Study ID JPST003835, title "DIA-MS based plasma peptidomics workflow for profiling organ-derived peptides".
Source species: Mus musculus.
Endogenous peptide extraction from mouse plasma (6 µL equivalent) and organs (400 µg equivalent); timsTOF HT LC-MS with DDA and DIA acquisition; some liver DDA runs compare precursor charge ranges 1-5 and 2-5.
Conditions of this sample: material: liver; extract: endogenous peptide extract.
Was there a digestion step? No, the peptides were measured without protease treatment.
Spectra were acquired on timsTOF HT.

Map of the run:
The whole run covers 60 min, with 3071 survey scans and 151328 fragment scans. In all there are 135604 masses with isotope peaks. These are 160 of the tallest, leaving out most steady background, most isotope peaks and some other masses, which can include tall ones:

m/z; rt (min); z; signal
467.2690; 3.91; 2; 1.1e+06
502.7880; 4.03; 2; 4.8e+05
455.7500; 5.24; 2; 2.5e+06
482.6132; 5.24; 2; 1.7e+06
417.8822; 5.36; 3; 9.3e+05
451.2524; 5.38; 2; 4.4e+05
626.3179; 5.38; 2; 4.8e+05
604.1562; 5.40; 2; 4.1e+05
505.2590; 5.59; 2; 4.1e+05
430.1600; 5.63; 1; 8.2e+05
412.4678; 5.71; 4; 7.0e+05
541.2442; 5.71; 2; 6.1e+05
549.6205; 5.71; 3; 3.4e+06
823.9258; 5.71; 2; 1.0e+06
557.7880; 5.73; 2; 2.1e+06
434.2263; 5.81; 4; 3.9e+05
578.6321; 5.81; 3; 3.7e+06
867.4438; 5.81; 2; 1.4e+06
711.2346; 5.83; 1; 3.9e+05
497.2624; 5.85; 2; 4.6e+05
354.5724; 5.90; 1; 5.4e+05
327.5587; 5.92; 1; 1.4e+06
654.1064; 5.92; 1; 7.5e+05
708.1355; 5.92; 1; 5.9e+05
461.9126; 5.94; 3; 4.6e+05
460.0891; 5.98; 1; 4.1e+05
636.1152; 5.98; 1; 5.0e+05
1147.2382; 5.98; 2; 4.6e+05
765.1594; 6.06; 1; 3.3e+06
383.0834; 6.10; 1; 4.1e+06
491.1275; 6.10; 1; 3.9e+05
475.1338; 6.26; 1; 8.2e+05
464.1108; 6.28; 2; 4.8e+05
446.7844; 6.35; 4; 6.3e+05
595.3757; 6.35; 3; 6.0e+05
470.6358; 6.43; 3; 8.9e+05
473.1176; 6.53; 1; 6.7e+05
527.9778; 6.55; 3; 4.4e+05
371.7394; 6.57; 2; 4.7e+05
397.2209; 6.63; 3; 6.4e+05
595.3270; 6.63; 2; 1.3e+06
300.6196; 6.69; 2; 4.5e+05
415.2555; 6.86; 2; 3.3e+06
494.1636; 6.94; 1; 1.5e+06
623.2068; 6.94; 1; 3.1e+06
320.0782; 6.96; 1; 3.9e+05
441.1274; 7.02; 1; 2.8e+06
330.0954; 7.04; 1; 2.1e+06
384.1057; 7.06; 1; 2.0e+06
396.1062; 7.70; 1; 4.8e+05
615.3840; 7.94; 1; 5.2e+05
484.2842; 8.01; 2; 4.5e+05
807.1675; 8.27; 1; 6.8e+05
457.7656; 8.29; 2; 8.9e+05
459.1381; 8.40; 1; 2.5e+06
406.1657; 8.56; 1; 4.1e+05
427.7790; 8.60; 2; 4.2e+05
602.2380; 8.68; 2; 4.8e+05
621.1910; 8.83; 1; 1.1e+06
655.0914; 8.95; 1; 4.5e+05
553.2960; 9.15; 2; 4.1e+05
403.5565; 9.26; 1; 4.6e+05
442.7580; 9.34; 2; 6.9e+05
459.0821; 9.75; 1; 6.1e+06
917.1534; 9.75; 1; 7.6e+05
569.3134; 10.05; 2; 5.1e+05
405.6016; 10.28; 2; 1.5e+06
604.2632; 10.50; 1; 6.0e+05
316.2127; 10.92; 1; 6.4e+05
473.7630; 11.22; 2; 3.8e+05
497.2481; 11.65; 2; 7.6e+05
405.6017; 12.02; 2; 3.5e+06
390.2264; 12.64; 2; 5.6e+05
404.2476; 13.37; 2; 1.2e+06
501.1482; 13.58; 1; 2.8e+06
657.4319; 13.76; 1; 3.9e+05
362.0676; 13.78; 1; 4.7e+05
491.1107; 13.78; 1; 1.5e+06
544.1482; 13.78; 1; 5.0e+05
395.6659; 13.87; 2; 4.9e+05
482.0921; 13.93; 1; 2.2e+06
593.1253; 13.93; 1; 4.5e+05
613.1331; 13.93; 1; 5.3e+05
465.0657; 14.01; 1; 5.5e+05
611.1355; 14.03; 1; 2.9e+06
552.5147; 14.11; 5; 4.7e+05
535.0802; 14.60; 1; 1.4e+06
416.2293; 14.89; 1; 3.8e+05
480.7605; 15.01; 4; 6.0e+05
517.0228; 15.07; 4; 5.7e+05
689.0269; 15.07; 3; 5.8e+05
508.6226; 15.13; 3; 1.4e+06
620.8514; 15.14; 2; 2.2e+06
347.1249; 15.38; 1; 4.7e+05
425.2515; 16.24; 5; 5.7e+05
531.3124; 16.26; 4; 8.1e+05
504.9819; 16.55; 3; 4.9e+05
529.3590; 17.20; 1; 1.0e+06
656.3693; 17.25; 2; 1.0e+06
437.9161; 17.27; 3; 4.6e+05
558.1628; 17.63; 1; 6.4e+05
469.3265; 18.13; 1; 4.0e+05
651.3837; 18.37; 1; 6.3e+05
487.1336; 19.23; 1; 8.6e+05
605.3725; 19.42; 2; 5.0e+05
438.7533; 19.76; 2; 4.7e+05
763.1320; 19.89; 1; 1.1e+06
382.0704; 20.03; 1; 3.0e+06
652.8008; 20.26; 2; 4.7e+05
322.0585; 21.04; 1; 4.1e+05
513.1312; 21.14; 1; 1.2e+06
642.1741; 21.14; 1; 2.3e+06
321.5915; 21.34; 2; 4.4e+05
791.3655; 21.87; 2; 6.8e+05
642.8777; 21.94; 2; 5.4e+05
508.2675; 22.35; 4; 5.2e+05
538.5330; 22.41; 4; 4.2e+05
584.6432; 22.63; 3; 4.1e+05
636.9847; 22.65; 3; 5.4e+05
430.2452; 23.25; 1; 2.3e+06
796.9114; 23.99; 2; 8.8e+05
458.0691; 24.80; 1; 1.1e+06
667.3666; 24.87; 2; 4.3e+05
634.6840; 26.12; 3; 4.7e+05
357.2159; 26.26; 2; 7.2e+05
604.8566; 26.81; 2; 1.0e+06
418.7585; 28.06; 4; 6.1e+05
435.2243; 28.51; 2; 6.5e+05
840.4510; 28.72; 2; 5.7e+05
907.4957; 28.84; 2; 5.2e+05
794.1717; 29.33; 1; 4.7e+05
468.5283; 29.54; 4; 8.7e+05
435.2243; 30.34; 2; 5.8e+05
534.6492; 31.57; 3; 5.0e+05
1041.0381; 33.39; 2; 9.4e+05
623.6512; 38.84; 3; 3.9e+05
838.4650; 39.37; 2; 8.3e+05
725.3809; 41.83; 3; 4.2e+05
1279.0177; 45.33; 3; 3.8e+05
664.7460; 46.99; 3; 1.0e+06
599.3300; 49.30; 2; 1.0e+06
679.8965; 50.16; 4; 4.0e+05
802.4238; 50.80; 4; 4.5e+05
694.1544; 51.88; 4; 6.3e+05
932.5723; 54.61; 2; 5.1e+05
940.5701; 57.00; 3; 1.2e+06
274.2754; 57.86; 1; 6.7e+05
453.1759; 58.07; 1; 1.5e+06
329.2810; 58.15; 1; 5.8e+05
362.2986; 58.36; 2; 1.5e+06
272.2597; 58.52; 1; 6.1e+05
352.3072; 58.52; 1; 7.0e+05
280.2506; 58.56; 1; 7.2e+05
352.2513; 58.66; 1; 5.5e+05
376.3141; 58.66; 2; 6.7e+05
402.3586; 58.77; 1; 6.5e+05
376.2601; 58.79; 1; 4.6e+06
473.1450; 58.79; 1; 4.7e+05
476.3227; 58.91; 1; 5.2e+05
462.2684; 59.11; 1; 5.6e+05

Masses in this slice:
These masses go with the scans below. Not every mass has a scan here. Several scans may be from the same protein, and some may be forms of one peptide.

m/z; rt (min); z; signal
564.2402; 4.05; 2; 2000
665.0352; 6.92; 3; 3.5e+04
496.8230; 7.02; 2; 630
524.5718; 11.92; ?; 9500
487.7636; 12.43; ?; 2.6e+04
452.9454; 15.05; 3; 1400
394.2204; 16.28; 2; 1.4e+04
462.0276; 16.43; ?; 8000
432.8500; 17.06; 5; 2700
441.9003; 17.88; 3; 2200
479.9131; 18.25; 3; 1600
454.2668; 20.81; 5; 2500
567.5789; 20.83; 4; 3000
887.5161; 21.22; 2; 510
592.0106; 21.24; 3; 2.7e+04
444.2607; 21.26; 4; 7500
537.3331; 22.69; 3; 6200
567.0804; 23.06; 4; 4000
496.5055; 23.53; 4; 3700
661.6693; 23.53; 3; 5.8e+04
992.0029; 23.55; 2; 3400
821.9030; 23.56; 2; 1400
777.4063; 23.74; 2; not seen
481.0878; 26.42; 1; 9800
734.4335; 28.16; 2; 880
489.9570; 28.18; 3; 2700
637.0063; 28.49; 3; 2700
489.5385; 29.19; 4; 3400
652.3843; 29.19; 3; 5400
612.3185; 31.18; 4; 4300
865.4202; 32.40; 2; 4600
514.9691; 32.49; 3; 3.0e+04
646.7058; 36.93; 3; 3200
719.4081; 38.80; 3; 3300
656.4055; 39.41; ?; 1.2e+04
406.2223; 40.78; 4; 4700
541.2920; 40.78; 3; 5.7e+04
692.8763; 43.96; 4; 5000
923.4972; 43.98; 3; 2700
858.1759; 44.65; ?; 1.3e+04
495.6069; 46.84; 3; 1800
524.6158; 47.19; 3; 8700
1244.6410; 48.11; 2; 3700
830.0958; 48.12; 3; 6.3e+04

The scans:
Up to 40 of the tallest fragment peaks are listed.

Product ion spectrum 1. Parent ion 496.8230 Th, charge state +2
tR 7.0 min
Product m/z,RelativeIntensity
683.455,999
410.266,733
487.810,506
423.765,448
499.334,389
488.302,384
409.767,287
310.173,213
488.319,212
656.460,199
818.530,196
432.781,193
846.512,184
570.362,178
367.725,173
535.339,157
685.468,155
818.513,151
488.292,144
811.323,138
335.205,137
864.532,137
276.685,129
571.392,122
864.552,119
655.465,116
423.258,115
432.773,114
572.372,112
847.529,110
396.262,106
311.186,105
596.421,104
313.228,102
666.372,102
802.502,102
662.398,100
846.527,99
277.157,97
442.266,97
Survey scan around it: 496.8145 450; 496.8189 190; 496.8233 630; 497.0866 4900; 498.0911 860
Candidate peptides:
1) RTLKALYK, probable, 85%
Source protein: Phenylalanine-4-hydroxylase (Pah, P16331)
Annotation:
| m/z | ion |
|---|---|
| 310.173 | y2 |
| 423.258 | y3 |
| 499.334 | b4 |
| 570.362 | b5 |
| 683.455 | b6 |
| 846.527 | b7 |
| 423.765 | b7++ |
| 818.513 | y7-H2O |
| 409.767 | y7-H2O++ |
| 276.685 | b5-H2O++ |
| 487.810 | precursor-H2O++ |
| 488.302 | precursor-NH3++ |

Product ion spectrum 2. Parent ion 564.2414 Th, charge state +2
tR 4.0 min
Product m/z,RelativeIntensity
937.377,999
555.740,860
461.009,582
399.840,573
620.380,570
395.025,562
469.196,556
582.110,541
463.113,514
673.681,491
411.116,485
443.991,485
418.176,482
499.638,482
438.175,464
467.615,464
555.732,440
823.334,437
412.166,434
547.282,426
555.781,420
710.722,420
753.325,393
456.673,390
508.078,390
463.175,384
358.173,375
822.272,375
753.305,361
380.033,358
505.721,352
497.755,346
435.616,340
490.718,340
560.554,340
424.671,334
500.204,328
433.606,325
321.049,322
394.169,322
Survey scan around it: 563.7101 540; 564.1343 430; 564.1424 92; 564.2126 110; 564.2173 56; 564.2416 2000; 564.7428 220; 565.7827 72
Candidate peptides:
1) GGHGEAGGEAGGAT, possible, 60%
Source protein: Mitochondrial import inner membrane translocase subunit Tim29 (Timm29, Q8BGX2), if the peptide is right
Annotation:
| m/z | ion |
|---|---|
| 438.175 | b5 |
| 823.334 | b10 |
| 412.166 | b10++ |
| 937.377 | b12 |
| 469.196 | b12++ |
| 358.173 | y5-H2O |
| 555.732 | precursor-NH3++ |

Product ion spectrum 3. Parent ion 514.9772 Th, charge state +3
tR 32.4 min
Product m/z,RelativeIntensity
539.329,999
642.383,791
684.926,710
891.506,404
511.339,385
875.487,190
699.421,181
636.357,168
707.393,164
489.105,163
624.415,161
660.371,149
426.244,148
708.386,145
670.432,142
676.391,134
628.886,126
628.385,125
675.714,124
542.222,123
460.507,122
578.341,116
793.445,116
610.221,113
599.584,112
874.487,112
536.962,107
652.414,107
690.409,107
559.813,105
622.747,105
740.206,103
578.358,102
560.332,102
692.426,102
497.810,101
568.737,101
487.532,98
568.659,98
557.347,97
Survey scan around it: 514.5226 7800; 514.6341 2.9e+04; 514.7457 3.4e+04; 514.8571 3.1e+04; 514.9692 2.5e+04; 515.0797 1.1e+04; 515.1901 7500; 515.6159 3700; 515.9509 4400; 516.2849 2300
Candidate peptides:
1) RTPALIALRYQLQ, confident, 99%
Source protein: Estradiol 17 beta-dehydrogenase 5 (Akr1c6, P70694) (or a close relative)
Annotation:
| m/z | ion |
|---|---|
| 707.393 | y5 |
| 891.506 | y7 |
| 426.244 | b4 |
| 539.329 | b5 |
| 652.414 | b6 |
| 578.358 | b10++ |
| 642.383 | b11++ |
| 874.487 | y7-NH3 |
| 690.409 | b12-NH3++ |
| 511.339 | a5 |
| 624.415 | a6 |

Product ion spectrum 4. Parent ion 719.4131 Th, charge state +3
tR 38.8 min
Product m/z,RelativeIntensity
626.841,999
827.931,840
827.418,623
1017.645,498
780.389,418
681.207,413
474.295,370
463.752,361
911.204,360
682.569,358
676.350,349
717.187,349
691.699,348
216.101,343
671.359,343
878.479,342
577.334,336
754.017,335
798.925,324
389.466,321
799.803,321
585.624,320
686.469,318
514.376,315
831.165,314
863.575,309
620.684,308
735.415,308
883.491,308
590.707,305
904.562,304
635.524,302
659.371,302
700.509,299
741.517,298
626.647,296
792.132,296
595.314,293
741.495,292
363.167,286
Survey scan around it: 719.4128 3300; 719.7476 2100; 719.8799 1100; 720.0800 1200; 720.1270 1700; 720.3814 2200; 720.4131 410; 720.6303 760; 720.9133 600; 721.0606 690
Candidate peptides:
1) AIPRNNTEDKLYNLLLLR, probable, 90%
Source protein: Ubiquitin carboxyl-terminal hydrolase 15 (Usp15, Q8R5H1)
Annotation:
| m/z | ion |
|---|---|
| 514.376 | y4 |
| 741.495 | y6 |
| 904.562 | y7 |
| 1017.645 | y8 |
| 626.841 | b11++ |
| 878.479 | b15++ |

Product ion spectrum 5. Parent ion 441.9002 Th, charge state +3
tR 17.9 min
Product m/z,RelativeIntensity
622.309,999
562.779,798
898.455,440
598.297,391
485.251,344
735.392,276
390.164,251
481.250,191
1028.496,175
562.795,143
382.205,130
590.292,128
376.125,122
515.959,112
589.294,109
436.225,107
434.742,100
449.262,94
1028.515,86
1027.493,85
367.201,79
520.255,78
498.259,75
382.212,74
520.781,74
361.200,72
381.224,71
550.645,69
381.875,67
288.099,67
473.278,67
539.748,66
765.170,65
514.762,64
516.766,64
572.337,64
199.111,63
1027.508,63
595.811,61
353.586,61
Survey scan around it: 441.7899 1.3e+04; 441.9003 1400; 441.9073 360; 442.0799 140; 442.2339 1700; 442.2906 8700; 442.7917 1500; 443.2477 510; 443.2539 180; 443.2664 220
Candidate peptides:
1) KAPEYLHRFY, confident, 99%
Source protein: Ras GTPase-activating protein-binding protein 2 (G3bp2, P97379)
Annotation:
| m/z | ion |
|---|---|
| 485.251 | y3 |
| 622.309 | y4 |
| 735.392 | y5 |
| 898.455 | y6 |
| 1027.493 | y7 |
| 562.779 | y8++ |
| 598.297 | y9++ |
| 589.294 | b5 |
| 436.225 | precursor-NH3+++ |
| 390.164 | internal-PEY |

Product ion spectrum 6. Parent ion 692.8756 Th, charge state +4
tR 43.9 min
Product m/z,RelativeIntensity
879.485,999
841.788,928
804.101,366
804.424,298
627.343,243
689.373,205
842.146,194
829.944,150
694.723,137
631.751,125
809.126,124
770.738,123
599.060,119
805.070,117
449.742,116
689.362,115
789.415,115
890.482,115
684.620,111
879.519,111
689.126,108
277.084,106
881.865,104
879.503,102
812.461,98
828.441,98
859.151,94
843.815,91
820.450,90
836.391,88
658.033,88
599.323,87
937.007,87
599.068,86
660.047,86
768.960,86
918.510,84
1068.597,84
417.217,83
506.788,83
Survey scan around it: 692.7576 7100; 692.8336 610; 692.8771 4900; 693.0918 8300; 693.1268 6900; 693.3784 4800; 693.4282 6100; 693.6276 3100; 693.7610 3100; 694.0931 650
Candidate peptides:
1) VM[Oxidation]EKPSPLLVGREFVRQYYTLLN, probable, 90%
Source protein: Ras GTPase-activating protein-binding protein 2 (G3bp2, P97379) (or a close relative)
Annotation:
| m/z | ion |
|---|---|
| 829.944 | y13++ |
| 879.485 | y14++ |
| 890.482 | y22+++ |
| 449.742 | b8++ |
| 804.101 | b20+++ |
| 841.788 | b21+++ |

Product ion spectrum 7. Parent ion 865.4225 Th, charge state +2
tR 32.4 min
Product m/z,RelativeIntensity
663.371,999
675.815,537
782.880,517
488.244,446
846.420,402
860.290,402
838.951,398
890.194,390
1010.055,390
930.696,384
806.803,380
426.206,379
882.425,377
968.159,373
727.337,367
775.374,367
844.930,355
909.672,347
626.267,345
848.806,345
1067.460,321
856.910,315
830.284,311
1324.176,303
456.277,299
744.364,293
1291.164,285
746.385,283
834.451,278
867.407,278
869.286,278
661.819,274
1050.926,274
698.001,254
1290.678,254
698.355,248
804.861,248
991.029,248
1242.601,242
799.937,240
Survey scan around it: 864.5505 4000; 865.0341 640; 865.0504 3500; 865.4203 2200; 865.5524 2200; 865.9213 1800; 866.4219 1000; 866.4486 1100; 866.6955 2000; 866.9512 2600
Candidate peptides:
1) [Acetyl]-TTKDPESEHPSVTLF, probable, 90%
Source protein: Aminoacylase-1 (Acy1, Q99JW2)
Annotation:
| m/z | ion |
|---|---|
| 663.371 | y6 |
| 1242.601 | y11 |
| 488.244 | b4 |
| 1067.460 | b9 |
| 626.267 | b11++ |
| 675.815 | b12++ |
| 782.880 | b14++ |
| 856.910 | precursor-NH3++ |

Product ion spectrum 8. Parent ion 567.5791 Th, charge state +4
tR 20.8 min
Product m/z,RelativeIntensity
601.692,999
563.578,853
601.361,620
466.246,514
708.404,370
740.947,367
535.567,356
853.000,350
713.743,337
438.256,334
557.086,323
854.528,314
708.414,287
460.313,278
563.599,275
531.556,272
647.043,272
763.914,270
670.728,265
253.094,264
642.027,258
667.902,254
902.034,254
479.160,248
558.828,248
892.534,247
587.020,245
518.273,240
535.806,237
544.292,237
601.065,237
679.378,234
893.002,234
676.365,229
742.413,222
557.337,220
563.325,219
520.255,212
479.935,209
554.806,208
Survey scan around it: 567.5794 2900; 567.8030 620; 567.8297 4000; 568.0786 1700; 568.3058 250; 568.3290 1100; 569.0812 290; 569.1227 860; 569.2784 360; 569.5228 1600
Candidate peptides:
1) [Acetyl]-SKAHPPELKKFMDKKLSLK, likely, 80%
Source protein: Small nuclear ribonucleoprotein G (Snrpg, P62309), if the peptide is right
Annotation:
| m/z | ion |
|---|---|
| 460.313 | y4 |
| 853.000 | y14++ |
| 601.361 | y15+++ |
| 647.043 | y16+++ |
| 670.728 | y17+++ |
| 466.246 | b4 |
| 892.534 | y15-H2O++ |
| 563.325 | precursor-NH3++++ |
| 601.692 | y15+++ isotope |

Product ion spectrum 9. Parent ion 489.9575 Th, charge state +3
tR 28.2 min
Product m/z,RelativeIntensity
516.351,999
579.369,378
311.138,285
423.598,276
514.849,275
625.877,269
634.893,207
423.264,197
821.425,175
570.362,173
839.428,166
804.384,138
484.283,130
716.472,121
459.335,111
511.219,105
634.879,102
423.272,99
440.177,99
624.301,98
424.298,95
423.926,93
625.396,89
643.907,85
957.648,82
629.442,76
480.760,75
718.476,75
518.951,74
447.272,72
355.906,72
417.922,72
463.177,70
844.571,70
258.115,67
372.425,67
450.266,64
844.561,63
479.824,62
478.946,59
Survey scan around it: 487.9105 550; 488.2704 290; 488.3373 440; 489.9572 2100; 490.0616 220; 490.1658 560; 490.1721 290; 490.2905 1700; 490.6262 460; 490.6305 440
Candidate peptides:
1) [Gln->pyro-Glu]-QAQEALKSLGALKK, confident, 99%
Source protein: Transducin beta-like protein 2 (Tbl2, Q9R099)
Annotation:
| m/z | ion |
|---|---|
| 459.335 | y4 |
| 516.351 | y5 |
| 629.442 | y6 |
| 716.472 | y7 |
| 844.561 | y8 |
| 957.648 | y9 |
| 514.849 | y10++ |
| 579.369 | y11++ |
| 311.138 | b3 |
| 440.177 | b4 |
| 511.219 | b5 |
| 624.301 | b6 |
| 839.428 | b8 |
| 570.362 | y11-H2O++ |
| 634.879 | y12-NH3++ |
| 821.425 | b8-H2O |
| 484.283 | precursor-NH3+++ |

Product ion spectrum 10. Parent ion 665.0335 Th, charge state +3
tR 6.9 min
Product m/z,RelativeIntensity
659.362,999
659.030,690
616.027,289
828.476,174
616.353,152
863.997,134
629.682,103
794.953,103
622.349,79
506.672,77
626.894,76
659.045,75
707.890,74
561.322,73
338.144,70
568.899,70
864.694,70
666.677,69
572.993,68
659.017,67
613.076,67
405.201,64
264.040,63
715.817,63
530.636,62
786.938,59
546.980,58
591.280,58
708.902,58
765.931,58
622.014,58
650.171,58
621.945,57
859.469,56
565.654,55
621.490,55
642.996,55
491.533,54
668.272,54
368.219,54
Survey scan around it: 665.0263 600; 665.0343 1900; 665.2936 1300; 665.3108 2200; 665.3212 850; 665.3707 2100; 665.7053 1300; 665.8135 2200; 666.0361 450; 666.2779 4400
Candidate peptides:
1) EHAKLQASVRGPSVKKEE, possible, 60%
Source protein: B-cell receptor-associated protein 31 (Bcap31, Q61335), if the peptide is right
Annotation:
| m/z | ion |
|---|---|
| 405.201 | y3 |
| 707.890 | y13++ |
| 828.476 | y15++ |
| 863.997 | y16++ |
| 338.144 | b3 |
| 794.953 | b15++ |
| 561.322 | b5-H2O |
| 659.030 | precursor-H2O+++ |
| 659.362 | precursor-NH3+++ |

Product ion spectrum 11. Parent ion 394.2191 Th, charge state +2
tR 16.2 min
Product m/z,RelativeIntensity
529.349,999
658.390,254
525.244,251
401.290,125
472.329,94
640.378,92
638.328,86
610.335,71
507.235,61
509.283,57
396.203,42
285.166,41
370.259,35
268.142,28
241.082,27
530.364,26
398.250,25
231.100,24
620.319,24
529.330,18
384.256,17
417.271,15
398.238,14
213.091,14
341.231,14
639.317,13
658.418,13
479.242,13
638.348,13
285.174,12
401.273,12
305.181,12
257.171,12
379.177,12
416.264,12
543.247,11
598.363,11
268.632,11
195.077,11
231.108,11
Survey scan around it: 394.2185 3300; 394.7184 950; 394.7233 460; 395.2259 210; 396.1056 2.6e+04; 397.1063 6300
Candidate peptides:
1) EEGARLL, probable, 90%
Annotation:
| m/z | ion |
|---|---|
| 401.290 | y3 |
| 472.329 | y4 |
| 529.349 | y5 |
| 658.390 | y6 |
| 543.247 | b5 |
| 384.256 | y3-NH3 |
| 640.378 | y6-H2O |
| 241.082 | b2-H2O |
| 525.244 | b5-H2O |
| 638.328 | b6-H2O |
| 639.317 | b6-NH3 |
| 231.100 | a2 |
| 285.166 | internal-GAR |
| 341.231 | internal-ARL |
| 398.250 | internal-GARL |

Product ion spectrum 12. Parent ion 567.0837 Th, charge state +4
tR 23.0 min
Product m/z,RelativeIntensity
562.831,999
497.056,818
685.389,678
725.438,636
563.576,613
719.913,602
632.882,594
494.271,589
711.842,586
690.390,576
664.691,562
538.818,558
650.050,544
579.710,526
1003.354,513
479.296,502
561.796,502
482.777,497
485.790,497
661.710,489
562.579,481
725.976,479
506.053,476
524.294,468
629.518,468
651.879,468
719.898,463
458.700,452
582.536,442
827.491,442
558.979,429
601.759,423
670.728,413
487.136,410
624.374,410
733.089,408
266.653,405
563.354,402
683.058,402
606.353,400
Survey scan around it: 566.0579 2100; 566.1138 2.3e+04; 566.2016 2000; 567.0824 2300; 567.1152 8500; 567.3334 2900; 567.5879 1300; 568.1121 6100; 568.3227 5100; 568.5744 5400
Candidate peptides:
1) HPSLPPVVHTVHGKVLGKYVT, possible, 60%
Source protein: Liver carboxylesterase 1 (Ces1, Q8VCC2), if the peptide is right
Annotation:
| m/z | ion |
|---|---|
| 719.913 | y13++ |
| 827.491 | b8 |
| 482.777 | b9++ |
| 683.058 | b19+++ |
| 524.294 | b10-H2O++ |
| 562.579 | precursor-H2O++++ |
| 562.831 | precursor-NH3++++ |

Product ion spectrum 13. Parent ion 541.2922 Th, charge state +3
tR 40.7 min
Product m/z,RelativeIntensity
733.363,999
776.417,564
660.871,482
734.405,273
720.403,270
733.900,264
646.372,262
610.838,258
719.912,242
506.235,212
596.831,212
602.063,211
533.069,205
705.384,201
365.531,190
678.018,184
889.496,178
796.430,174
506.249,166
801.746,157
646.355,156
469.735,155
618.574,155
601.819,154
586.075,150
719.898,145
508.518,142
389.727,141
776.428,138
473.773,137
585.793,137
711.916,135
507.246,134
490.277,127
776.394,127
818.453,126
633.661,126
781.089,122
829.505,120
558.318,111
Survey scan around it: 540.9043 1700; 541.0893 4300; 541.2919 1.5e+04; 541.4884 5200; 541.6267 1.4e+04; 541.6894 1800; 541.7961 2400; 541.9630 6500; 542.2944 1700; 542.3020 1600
Candidate peptides:
1) SRDFLGGLAFRVFH, confident, 99%
Source protein: Phenylalanine-4-hydroxylase (Pah, P16331)
Annotation:
| m/z | ion |
|---|---|
| 558.318 | y4 |
| 705.384 | y5 |
| 776.417 | y6 |
| 889.496 | y7 |
| 473.773 | y8++ |
| 506.235 | b4 |
| 733.363 | b7 |
| 610.838 | b11++ |
| 733.900 | b13++ |
| 601.819 | b11-H2O++ |
| 734.405 | b13++ isotope |

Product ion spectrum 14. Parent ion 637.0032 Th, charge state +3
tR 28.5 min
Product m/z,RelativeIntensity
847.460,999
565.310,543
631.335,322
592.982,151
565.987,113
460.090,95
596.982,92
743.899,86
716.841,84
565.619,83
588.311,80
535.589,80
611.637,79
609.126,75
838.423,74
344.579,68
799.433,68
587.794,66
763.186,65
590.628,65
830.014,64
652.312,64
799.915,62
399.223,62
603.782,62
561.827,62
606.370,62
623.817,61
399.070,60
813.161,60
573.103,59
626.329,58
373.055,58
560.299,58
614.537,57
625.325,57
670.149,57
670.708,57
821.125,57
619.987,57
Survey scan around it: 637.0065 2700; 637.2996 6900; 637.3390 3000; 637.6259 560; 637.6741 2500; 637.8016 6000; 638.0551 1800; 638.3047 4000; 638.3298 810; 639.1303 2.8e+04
Candidate peptides:
1) NTPGHRAVVEEMQSLLK, possible, 60%
Source protein: Transducin beta-like protein 2 (Tbl2, Q9R099), if the peptide is right
Annotation:
| m/z | ion |
|---|---|
| 588.311 | y10++ |
| 847.460 | y15++ |
| 565.310 | y15+++ |
| 652.312 | b12-H2O++ |
| 716.841 | b13-NH3++ |
| 631.335 | precursor-NH3+++ |
| 399.223 | internal-AVVE |

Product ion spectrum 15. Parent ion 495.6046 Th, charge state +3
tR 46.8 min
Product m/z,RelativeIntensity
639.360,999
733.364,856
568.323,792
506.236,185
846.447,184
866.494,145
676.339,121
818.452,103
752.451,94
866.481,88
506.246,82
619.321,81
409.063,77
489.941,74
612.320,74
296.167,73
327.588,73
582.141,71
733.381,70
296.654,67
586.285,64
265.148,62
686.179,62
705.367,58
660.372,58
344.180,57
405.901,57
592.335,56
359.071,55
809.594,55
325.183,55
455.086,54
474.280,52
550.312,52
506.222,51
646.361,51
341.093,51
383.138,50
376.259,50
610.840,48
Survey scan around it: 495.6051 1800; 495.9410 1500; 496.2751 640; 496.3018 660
Relative to scan 13, this peptide measures about 137.06 Da lighter. Shared peaks include that scan's b4, b7 and b11++. Moved by the same mass: scan 13's y5 to 568.323 (y4 here), y6 to 639.360 (y5 here).
Candidate peptides:
1) SRDFLGGLAFRVF, confident, 99%
Source protein: Phenylalanine-4-hydroxylase (Pah, P16331)
Annotation:
| m/z | ion |
|---|---|
| 568.323 | y4 |
| 639.360 | y5 |
| 752.451 | y6 |
| 866.494 | y8 |
| 506.236 | b4 |
| 619.321 | b5 |
| 676.339 | b6 |
| 733.364 | b7 |
| 846.447 | b8 |
| 610.840 | b11++ |
| 660.372 | b12++ |
| 550.312 | y4-H2O |
| 705.367 | a7 |
| 818.452 | a8 |
| 474.280 | internal-AFRV |

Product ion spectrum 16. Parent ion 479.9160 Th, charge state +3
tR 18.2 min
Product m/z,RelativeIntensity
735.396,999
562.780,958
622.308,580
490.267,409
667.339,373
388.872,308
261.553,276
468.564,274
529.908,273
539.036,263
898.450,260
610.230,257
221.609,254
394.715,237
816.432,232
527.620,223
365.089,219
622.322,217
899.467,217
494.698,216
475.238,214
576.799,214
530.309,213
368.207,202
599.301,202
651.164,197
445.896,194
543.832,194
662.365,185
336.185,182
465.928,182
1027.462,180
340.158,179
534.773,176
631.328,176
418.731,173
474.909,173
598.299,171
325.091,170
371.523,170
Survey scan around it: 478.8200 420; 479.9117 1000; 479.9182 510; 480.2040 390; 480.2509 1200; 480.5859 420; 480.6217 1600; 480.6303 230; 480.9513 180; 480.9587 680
Compared with scan 5, the neutral mass is about 114.05 Da heavier. Recurring here: that scan's y4, y5, y6, y8++ and y9++.
Candidate peptides:
1) NKAPEYLHRFY, confident, 99%
Source protein: Ras GTPase-activating protein-binding protein 2 (G3bp2, P97379)
Annotation:
| m/z | ion |
|---|---|
| 622.308 | y4 |
| 735.396 | y5 |
| 368.207 | y5++ |
| 898.450 | y6 |
| 562.780 | y8++ |
| 598.299 | y9++ |
| 816.432 | b7 |

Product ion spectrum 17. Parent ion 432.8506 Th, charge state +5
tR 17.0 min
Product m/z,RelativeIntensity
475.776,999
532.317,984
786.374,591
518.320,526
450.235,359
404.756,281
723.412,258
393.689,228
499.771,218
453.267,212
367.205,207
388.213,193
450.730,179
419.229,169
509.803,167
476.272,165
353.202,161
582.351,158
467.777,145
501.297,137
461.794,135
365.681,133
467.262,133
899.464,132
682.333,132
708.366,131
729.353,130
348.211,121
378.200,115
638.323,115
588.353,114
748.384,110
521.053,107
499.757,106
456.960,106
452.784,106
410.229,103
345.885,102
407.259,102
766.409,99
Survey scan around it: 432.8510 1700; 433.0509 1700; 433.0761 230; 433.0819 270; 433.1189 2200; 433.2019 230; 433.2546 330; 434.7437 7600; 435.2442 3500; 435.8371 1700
Candidate peptides:
1) GIGDDVTQLIPKTKIPAHTR, unlikely, 35%
Source protein: Target of rapamycin complex subunit LST8 (Mlst8, Q9DCJ1), if the peptide is right
Annotation:
| m/z | ion |
|---|---|
| 786.374 | b8 |
| 899.464 | b9 |
| 453.267 | y8-H2O++ |

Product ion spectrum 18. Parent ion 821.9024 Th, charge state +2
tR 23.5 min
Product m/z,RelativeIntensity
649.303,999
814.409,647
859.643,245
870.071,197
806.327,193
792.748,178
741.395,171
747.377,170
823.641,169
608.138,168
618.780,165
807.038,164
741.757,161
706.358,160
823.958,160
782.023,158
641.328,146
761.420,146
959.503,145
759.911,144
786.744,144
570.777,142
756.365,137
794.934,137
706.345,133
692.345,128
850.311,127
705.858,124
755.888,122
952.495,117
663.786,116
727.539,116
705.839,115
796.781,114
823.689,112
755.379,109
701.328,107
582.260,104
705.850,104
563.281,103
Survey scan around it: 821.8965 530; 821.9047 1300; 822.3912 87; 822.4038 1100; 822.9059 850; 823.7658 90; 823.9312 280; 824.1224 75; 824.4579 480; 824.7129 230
Candidate peptides:
1) RSPSASDLPQEELVD, probable, 90%
Source protein: Complement factor I (Cfi, Q61129)
Annotation:
| m/z | ion |
|---|---|
| 701.328 | b7 |
| 814.409 | b8 |
| 649.303 | b12++ |
| 705.850 | b13++ |
| 755.379 | b14++ |
| 706.345 | b13++ isotope |
| 706.358 | b13++ isotope |

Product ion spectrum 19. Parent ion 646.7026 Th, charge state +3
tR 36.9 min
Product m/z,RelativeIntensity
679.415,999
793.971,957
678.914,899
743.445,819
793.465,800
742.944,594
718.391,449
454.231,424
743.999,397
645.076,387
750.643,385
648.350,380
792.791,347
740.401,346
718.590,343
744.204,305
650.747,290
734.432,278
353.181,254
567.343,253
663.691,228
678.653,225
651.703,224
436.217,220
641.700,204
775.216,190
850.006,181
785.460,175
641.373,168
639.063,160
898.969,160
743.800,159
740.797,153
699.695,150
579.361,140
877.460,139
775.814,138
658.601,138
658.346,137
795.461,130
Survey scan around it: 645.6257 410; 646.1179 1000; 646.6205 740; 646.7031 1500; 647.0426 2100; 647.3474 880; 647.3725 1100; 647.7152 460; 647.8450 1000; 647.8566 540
Candidate peptides:
1) [Gln->pyro-Glu]-QQLTQAQEALKSLGALKK, probable, 90%
Source protein: Transducin beta-like protein 2 (Tbl2, Q9R099)
Annotation:
| m/z | ion |
|---|---|
| 579.361 | y11++ |
| 678.914 | y13++ |
| 742.944 | y14++ |
| 793.465 | y15++ |
| 850.006 | y16++ |
| 353.181 | b3 |
| 454.231 | b4 |
| 740.401 | b14++ |
| 734.432 | y14-NH3++ |
| 436.217 | b4-H2O |
| 679.415 | y13++ isotope |
| 743.445 | y14++ isotope |
| 793.971 | y15++ isotope |

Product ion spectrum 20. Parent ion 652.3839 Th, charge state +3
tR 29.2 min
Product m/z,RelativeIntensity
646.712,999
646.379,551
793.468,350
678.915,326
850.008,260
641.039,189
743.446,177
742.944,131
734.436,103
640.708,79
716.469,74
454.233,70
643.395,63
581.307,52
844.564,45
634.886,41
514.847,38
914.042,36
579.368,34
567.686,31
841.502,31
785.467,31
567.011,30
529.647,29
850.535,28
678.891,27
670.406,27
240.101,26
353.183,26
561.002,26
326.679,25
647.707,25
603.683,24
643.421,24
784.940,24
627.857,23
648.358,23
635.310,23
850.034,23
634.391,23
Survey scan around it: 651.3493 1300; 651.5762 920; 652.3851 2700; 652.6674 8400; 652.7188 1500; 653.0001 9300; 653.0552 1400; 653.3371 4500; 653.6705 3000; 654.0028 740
Relative to scan 19, the neutral mass is about 17.04 Da heavier. Shared peaks include scan 19's y11++, y13++, y14++, y15++ and y16++.
Candidate peptides:
1) QQLTQAQEALKSLGALKK, confident, 99%
Source protein: Transducin beta-like protein 2 (Tbl2, Q9R099)
Annotation:
| m/z | ion |
|---|---|
| 716.469 | y7 |
| 844.564 | y8 |
| 514.847 | y10++ |
| 579.368 | y11++ |
| 643.395 | y12++ |
| 678.915 | y13++ |
| 742.944 | y14++ |
| 793.468 | y15++ |
| 850.008 | y16++ |
| 567.011 | y16+++ |
| 914.042 | y17++ |
| 634.391 | y12-H2O++ |
| 634.886 | y12-NH3++ |
| 670.406 | y13-NH3++ |
| 734.436 | y14-NH3++ |
| 841.502 | y16-NH3++ |
| 240.101 | b2-NH3 |
| 353.183 | b3-NH3 |
| 454.233 | b4-NH3 |
| 581.307 | b5-H2O |
| 646.379 | precursor-H2O+++ |
| 646.712 | precursor-NH3+++ |
| 743.446 | y14++ isotope |

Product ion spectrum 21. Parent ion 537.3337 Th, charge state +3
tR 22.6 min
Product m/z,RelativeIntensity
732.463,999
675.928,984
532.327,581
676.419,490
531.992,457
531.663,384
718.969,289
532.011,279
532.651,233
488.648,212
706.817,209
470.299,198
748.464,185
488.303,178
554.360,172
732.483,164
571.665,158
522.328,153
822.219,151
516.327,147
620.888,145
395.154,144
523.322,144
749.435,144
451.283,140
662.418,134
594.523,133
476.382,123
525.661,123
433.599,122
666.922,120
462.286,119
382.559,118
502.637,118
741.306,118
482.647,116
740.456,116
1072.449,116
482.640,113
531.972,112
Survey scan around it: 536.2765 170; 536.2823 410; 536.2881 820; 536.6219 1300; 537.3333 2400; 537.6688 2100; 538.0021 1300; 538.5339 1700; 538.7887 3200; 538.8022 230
Candidate peptides:
1) [Acetyl]-AAQRLGKRVLSKLQ, unlikely, 30%
2) KKAKKKQVAPLENGA, unlikely, 5%
More than one sequence is compatible with the scan.
Source protein: Protein phosphatase 1 regulatory subunit 14A (Ppp1r14a, Q91VC7), if the peptide is right
Annotation (top candidate):
| m/z | ion |
|---|---|
| 462.286 | b8++ |
| 675.928 | b12++ |
| 732.463 | b13++ |
| 740.456 | y13-NH3++ |
| 749.435 | b7-H2O |
| 666.922 | b12-H2O++ |
| 531.663 | precursor-NH3+++ |

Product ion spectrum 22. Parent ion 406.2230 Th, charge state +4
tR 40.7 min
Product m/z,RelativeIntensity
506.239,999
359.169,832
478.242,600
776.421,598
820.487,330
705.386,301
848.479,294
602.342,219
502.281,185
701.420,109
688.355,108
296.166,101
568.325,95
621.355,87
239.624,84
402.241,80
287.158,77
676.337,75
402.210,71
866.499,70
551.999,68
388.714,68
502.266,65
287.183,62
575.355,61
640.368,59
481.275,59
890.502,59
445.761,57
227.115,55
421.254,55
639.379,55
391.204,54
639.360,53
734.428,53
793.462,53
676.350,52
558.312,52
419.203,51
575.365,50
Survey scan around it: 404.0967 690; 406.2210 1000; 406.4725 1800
The same neutral mass as scan 13, in a different charge state and at about the same time. Shared peaks include that scan's b4, y4, y5 and y6.
Candidate peptides:
1) SRDFLGGLAFRVFH, confident, 99%
Source protein: Phenylalanine-4-hydroxylase (Pah, P16331)
Annotation:
| m/z | ion |
|---|---|
| 402.210 | y3 |
| 558.312 | y4 |
| 705.386 | y5 |
| 776.421 | y6 |
| 388.714 | y6++ |
| 502.281 | y9++ |
| 359.169 | b3 |
| 506.239 | b4 |
| 676.337 | b6 |
| 688.355 | y5-NH3 |
| 227.115 | b2-NH3 |
| 478.242 | a4 |
| 419.203 | internal-RDF |

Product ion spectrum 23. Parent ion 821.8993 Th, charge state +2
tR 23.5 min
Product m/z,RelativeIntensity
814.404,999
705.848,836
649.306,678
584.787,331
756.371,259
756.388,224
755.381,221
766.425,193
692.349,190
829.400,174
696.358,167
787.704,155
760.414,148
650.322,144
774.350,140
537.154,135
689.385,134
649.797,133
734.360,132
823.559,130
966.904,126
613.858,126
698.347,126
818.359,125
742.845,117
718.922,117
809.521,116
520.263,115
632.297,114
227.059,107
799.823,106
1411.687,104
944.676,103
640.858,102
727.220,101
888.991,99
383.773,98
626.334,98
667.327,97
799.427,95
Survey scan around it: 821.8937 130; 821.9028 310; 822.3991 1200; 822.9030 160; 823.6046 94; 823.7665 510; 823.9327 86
The same precursor as scan 18 and at about the same time. The peaks in common include scan 18's b8, b12++, b13++ and b14++.
Candidate peptides:
1) RSPSASDLPQEELVD, probable, 90%
Source protein: Complement factor I (Cfi, Q61129)
Annotation:
| m/z | ion |
|---|---|
| 829.400 | y7 |
| 814.404 | b8 |
| 520.263 | b10++ |
| 584.787 | b11++ |
| 649.306 | b12++ |
| 705.848 | b13++ |
| 755.381 | b14++ |
| 696.358 | internal-PQEELV |

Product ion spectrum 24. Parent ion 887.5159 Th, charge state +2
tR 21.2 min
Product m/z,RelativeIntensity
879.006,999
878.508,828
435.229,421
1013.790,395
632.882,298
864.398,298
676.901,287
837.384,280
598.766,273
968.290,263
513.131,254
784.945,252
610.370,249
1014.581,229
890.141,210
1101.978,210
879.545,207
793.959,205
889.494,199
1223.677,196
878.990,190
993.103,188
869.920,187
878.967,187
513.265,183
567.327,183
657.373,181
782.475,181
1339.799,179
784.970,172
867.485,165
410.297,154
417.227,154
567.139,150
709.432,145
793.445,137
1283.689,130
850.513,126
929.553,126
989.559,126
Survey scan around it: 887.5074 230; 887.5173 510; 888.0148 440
Candidate peptides:
1) HPSLPPVVHTVHGKVLG, probable, 90%
Source protein: Liver carboxylesterase 1 (Ces1, Q8VCC2)
Annotation:
| m/z | ion |
|---|---|
| 610.370 | y6 |
| 709.432 | y7 |
| 1339.799 | y13 |
| 435.229 | b4 |
| 793.445 | b15++ |
| 417.227 | b4-H2O |
| 1283.689 | b12-H2O |
| 784.945 | b15-NH3++ |
| 878.508 | precursor-H2O++ |
| 878.990 | precursor-NH3++ |
| 879.006 | precursor-H2O++ isotope |

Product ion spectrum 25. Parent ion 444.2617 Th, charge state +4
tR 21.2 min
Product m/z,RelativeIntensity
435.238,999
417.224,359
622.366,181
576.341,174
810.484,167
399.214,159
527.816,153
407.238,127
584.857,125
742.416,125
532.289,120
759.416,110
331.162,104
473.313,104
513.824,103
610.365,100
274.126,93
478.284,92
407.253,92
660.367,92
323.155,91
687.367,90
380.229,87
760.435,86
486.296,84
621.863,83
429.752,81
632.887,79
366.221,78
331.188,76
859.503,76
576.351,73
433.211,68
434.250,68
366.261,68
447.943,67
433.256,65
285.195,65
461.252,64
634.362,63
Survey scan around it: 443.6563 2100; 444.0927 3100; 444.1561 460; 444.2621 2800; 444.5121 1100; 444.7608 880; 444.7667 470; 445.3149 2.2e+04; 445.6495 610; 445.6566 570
Candidate peptides:
1) HPSLPPVVHTVHGKVLG, probable, 90%
Source protein: Liver carboxylesterase 1 (Ces1, Q8VCC2)
Annotation:
| m/z | ion |
|---|---|
| 473.313 | y5 |
| 610.365 | y6 |
| 810.484 | y8 |
| 621.863 | y12++ |
| 435.238 | b4 |
| 532.289 | b5 |
| 417.224 | b4-H2O |
| 407.238 | a4 |
| 285.195 | internal-GKV |
| 433.256 | internal-PVVH |

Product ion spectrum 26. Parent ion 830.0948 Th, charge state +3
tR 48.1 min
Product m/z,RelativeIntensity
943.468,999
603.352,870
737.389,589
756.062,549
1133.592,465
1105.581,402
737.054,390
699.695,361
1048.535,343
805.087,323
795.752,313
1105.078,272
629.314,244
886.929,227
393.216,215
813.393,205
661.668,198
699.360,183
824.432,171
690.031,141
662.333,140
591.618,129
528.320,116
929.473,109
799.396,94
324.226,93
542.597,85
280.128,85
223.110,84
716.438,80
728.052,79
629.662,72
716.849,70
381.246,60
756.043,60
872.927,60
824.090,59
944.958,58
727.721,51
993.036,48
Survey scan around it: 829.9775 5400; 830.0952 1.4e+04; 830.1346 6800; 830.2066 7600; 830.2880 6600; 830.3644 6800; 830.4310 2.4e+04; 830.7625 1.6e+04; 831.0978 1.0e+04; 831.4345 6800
Candidate peptides:
1) [Acetyl]-MDSKQQTVRLSDGHFIPILGFG, probable, 90%
Source protein: Estradiol 17 beta-dehydrogenase 5 (Akr1c6, P70694)
Annotation:
| m/z | ion |
|---|---|
| 223.110 | y2 |
| 280.128 | y3 |
| 393.216 | y4 |
| 603.352 | y6 |
| 716.438 | y7 |
| 993.036 | y18++ |
| 813.393 | b14++ |
| 886.929 | b15++ |
| 943.468 | b16++ |
| 1048.535 | b18++ |
| 1105.078 | b19++ |
| 1133.592 | b20++ |
| 824.090 | precursor-H2O+++ |
| 528.320 | internal-PILGF |
| 1105.581 | b19++ isotope |

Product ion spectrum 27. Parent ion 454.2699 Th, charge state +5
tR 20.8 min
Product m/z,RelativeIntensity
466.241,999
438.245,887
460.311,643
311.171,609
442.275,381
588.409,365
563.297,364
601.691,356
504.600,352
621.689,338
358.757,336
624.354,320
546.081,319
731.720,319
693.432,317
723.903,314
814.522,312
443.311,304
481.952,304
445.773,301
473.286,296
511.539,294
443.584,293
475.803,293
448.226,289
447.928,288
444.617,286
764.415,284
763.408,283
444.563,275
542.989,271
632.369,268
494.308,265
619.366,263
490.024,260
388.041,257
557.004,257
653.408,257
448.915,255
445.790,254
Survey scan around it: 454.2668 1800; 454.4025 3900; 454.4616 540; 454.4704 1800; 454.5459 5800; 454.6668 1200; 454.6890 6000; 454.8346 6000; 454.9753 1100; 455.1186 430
Candidate peptides:
1) [Acetyl]-SKAHPPELKKFMDKKLSLK, probable, 90%
Source protein: Small nuclear ribonucleoprotein G (Snrpg, P62309)
Annotation:
| m/z | ion |
|---|---|
| 460.311 | y4 |
| 588.409 | y5 |
| 358.757 | y6++ |
| 619.366 | y10++ |
| 466.241 | b4 |
| 563.297 | b5 |
| 311.171 | b3-H2O |
| 448.226 | b4-H2O |
| 438.245 | a4 |
| 693.432 | internal-PPELKK |

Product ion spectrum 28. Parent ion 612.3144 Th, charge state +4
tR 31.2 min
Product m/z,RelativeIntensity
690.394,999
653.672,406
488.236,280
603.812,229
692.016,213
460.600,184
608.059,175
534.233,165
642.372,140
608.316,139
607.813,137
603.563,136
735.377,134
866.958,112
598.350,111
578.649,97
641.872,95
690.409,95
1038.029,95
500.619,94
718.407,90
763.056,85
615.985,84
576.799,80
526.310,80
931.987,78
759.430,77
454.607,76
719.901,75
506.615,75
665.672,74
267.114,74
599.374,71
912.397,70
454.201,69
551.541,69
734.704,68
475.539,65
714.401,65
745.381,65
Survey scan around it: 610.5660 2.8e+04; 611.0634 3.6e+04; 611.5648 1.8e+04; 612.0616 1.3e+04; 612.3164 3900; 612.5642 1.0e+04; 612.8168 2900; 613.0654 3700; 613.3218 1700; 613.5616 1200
Candidate peptides:
1) [Acetyl]-TTKDPESEHPSVTLFRQYLR, probable, 90%
Source protein: Aminoacylase-1 (Acy1, Q99JW2)
Annotation:
| m/z | ion |
|---|---|
| 598.350 | y9++ |
| 641.872 | y10++ |
| 690.394 | y11++ |
| 460.600 | y11+++ |
| 866.958 | y14++ |
| 653.672 | y16+++ |
| 692.016 | y17+++ |
| 734.704 | y18+++ |
| 488.236 | b4 |
| 534.233 | b9++ |
| 718.407 | y5-NH3 |
| 912.397 | b8-H2O |
| 607.813 | precursor-H2O++++ |
| 608.059 | precursor-NH3++++ |
| 608.316 | precursor-NH3++++ isotope |
| 642.372 | y10++ isotope |

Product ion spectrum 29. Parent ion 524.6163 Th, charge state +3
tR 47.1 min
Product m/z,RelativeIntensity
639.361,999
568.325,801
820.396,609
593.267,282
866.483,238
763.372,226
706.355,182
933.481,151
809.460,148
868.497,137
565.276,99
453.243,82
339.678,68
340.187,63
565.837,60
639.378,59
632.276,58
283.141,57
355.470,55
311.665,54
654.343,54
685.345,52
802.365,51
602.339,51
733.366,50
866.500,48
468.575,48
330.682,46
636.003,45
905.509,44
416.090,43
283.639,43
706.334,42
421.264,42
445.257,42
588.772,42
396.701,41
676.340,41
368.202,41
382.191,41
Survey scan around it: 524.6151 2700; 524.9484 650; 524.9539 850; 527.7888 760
Relative to scan 15, this peptide measures about 87.04 Da heavier. The peaks in common include that scan's y4, y5 and y8. Shifted by that mass: scan 15's b4 to 593.267 (b5 here), b5 to 706.355 (b6 here), b6 to 763.372 (b7 here), b7 to 820.396 (b8 here), b8 to 933.481 (b9 here).
Candidate peptides:
1) SSRDFLGGLAFRVF, confident, 99%
Source protein: Phenylalanine-4-hydroxylase (Pah, P16331)
Annotation:
| m/z | ion |
|---|---|
| 568.325 | y4 |
| 639.361 | y5 |
| 809.460 | y7 |
| 866.483 | y8 |
| 593.267 | b5 |
| 706.355 | b6 |
| 763.372 | b7 |
| 382.191 | b7++ |
| 820.396 | b8 |
| 933.481 | b9 |
| 654.343 | b12++ |
| 565.276 | a5 |

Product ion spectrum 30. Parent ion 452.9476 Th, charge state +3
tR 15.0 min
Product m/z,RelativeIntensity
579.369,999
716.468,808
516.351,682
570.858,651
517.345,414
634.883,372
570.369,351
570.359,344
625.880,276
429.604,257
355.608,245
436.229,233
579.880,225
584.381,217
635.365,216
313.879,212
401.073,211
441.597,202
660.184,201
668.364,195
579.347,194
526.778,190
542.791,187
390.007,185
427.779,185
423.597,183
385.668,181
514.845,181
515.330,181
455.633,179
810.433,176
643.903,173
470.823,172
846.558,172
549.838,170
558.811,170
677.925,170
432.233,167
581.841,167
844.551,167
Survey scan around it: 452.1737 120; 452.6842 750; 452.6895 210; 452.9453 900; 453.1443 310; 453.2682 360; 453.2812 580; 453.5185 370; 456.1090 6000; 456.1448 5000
Against scan 20, the neutral mass is about 598.31 Da lighter. Shared peaks include scan 20's y7, y10++ and y11++.
Candidate peptides:
1) AQEALKSLGALKK, probable, 90%
Source protein: Transducin beta-like protein 2 (Tbl2, Q9R099)
Annotation:
| m/z | ion |
|---|---|
| 516.351 | y5 |
| 716.468 | y7 |
| 514.845 | y10++ |
| 579.369 | y11++ |
| 570.359 | y11-H2O++ |
| 570.858 | y11-NH3++ |
| 634.883 | y12-NH3++ |

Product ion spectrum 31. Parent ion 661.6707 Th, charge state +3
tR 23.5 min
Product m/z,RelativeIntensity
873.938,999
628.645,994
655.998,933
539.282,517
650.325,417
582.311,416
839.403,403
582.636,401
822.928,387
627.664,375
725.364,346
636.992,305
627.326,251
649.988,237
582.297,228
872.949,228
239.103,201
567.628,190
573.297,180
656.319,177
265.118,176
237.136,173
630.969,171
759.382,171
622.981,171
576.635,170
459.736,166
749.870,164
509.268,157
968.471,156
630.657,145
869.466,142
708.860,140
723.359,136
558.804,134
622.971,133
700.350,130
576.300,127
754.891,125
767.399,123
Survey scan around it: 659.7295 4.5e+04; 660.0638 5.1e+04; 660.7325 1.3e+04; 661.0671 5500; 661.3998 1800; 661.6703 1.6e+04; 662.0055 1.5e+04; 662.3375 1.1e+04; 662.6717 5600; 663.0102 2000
Candidate peptides:
1) VHGYKGVQFQNWAKTYG, probable, 90%
Source protein: L-gulonolactone oxidase (Gulo, P58710)
Annotation:
| m/z | ion |
|---|---|
| 239.103 | y2 |
| 539.282 | y5 |
| 725.364 | y6 |
| 839.403 | y7 |
| 873.938 | y15++ |
| 628.645 | y16+++ |
| 237.136 | b2 |
| 869.466 | b8 |
| 872.949 | b15++ |
| 754.891 | y13-H2O++ |
| 749.870 | b13-NH3++ |
| 655.998 | precursor-NH3+++ |

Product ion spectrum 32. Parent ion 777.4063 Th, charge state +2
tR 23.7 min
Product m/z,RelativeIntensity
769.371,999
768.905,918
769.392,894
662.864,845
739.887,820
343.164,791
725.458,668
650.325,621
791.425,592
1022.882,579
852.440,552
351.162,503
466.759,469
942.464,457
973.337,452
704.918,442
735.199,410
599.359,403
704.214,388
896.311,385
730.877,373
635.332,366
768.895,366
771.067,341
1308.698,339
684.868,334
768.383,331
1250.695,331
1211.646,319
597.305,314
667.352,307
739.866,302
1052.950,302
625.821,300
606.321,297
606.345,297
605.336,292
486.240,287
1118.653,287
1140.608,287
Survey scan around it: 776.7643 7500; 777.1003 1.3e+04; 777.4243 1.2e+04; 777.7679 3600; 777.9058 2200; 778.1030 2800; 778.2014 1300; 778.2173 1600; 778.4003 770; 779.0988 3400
Candidate peptides:
1) NDIAAKYKELGFQG, probable, 90%
Source protein: Myoglobin (Mb, P04247)
Annotation:
| m/z | ion |
|---|---|
| 351.162 | y3 |
| 650.325 | y6 |
| 1140.608 | y10 |
| 1211.646 | y11 |
| 606.321 | y11++ |
| 662.864 | y12++ |
| 343.164 | b3 |
| 739.887 | b13++ |
| 667.352 | b12-NH3++ |
| 730.877 | b13-H2O++ |
| 768.383 | precursor-H2O++ |
| 768.895 | precursor-NH3++ |

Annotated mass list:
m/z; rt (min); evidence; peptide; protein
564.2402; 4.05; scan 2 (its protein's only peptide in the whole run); GGHGEAGGEAGGAT (uncertain); Timm29, if the peptide is right (rests on one peptide)
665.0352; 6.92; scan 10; EHAKLQASVRGPSVKKEE (uncertain); Bcap31, if the peptide is right
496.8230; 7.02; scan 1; RTLKALYK; Pah
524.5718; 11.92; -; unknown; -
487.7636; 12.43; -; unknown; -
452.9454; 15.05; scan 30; AQEALKSLGALKK; Tbl2
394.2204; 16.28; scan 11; EEGARLL; -
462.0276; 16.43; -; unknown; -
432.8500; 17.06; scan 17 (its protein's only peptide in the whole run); GIGDDVTQLIPKTKIPAHTR (only a guess); Mlst8, if the peptide is right (rests on one peptide)
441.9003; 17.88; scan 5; KAPEYLHRFY; G3bp2
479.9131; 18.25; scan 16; NKAPEYLHRFY; G3bp2
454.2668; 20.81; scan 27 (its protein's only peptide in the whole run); [Acetyl]-SKAHPPELKKFMDKKLSLK; Snrpg (rests on one peptide)
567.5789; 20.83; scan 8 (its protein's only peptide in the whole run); [Acetyl]-SKAHPPELKKFMDKKLSLK (uncertain); Snrpg, if the peptide is right (rests on one peptide)
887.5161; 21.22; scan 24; HPSLPPVVHTVHGKVLG; Ces1
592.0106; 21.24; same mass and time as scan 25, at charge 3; HPSLPPVVHTVHGKVLG; Ces1
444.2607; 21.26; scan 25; HPSLPPVVHTVHGKVLG; Ces1
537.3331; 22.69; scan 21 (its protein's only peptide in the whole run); [Acetyl]-AAQRLGKRVLSKLQ (only a guess); Ppp1r14a, if the peptide is right (rests on one peptide)
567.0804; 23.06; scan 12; HPSLPPVVHTVHGKVLGKYVT (uncertain); Ces1, if the peptide is right
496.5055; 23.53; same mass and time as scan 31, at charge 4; VHGYKGVQFQNWAKTYG; Gulo
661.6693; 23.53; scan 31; VHGYKGVQFQNWAKTYG; Gulo
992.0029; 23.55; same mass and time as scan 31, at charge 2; VHGYKGVQFQNWAKTYG; Gulo
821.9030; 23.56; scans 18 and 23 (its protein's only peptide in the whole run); RSPSASDLPQEELVD; Cfi (rests on one peptide)
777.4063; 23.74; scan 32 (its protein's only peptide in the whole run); NDIAAKYKELGFQG; Mb (rests on one peptide)
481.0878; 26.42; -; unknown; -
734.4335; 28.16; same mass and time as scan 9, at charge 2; [Gln->pyro-Glu]-QAQEALKSLGALKK; Tbl2
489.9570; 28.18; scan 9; [Gln->pyro-Glu]-QAQEALKSLGALKK; Tbl2
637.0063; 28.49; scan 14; NTPGHRAVVEEMQSLLK (uncertain); Tbl2, if the peptide is right
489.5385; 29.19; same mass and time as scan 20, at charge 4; QQLTQAQEALKSLGALKK; Tbl2
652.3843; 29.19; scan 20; QQLTQAQEALKSLGALKK; Tbl2
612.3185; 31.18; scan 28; [Acetyl]-TTKDPESEHPSVTLFRQYLR; Acy1
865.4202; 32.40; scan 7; [Acetyl]-TTKDPESEHPSVTLF; Acy1
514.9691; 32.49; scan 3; RTPALIALRYQLQ; Akr1c6 (or a close relative)
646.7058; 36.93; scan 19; [Gln->pyro-Glu]-QQLTQAQEALKSLGALKK; Tbl2
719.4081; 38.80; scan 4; AIPRNNTEDKLYNLLLLR; Usp15
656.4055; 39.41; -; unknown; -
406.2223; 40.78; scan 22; SRDFLGGLAFRVFH; Pah
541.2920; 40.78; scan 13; SRDFLGGLAFRVFH; Pah
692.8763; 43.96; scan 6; VM[Oxidation]EKPSPLLVGREFVRQYYTLLN; G3bp2 (or a close relative)
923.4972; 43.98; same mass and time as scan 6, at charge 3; VM[Oxidation]EKPSPLLVGREFVRQYYTLLN; G3bp2 (or a close relative)
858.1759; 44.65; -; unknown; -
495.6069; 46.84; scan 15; SRDFLGGLAFRVF; Pah
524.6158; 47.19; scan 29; SSRDFLGGLAFRVF; Pah
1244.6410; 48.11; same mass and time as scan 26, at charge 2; [Acetyl]-MDSKQQTVRLSDGHFIPILGFG; Akr1c6
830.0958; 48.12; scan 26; [Acetyl]-MDSKQQTVRLSDGHFIPILGFG; Akr1c6

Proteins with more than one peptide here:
- Scans 1, 13, 15, 22 and 29: 4 peptides of Phenylalanine-4-hydroxylase (Pah, P16331). These scans cover residues 192-199 and 250-264 of its 453 residues.
- Scans 3 and 26: 2 peptides of Estradiol 17 beta-dehydrogenase 5 (Akr1c6, P70694). These scans cover residues 1-22 and 250-262 of its 323 residues. 1 of the peptides could also come from a close relative.
- Scans 5, 6 and 16: 3 peptides of Ras GTPase-activating protein-binding protein 2 (G3bp2, P97379). These scans cover residues 2-34 of its 482 residues. 1 of the peptides could also come from a close relative.
- Scans 7 and 28: 2 peptides of Aminoacylase-1 (Acy1, Q99JW2). These scans cover residues 2-21 of its 408 residues.
- Scans 9, 19, 20 and 30: 3 peptides of Transducin beta-like protein 2 (Tbl2, Q9R099). These scans cover residues 425-442 of its 442 residues. Scan 14 may belong here too.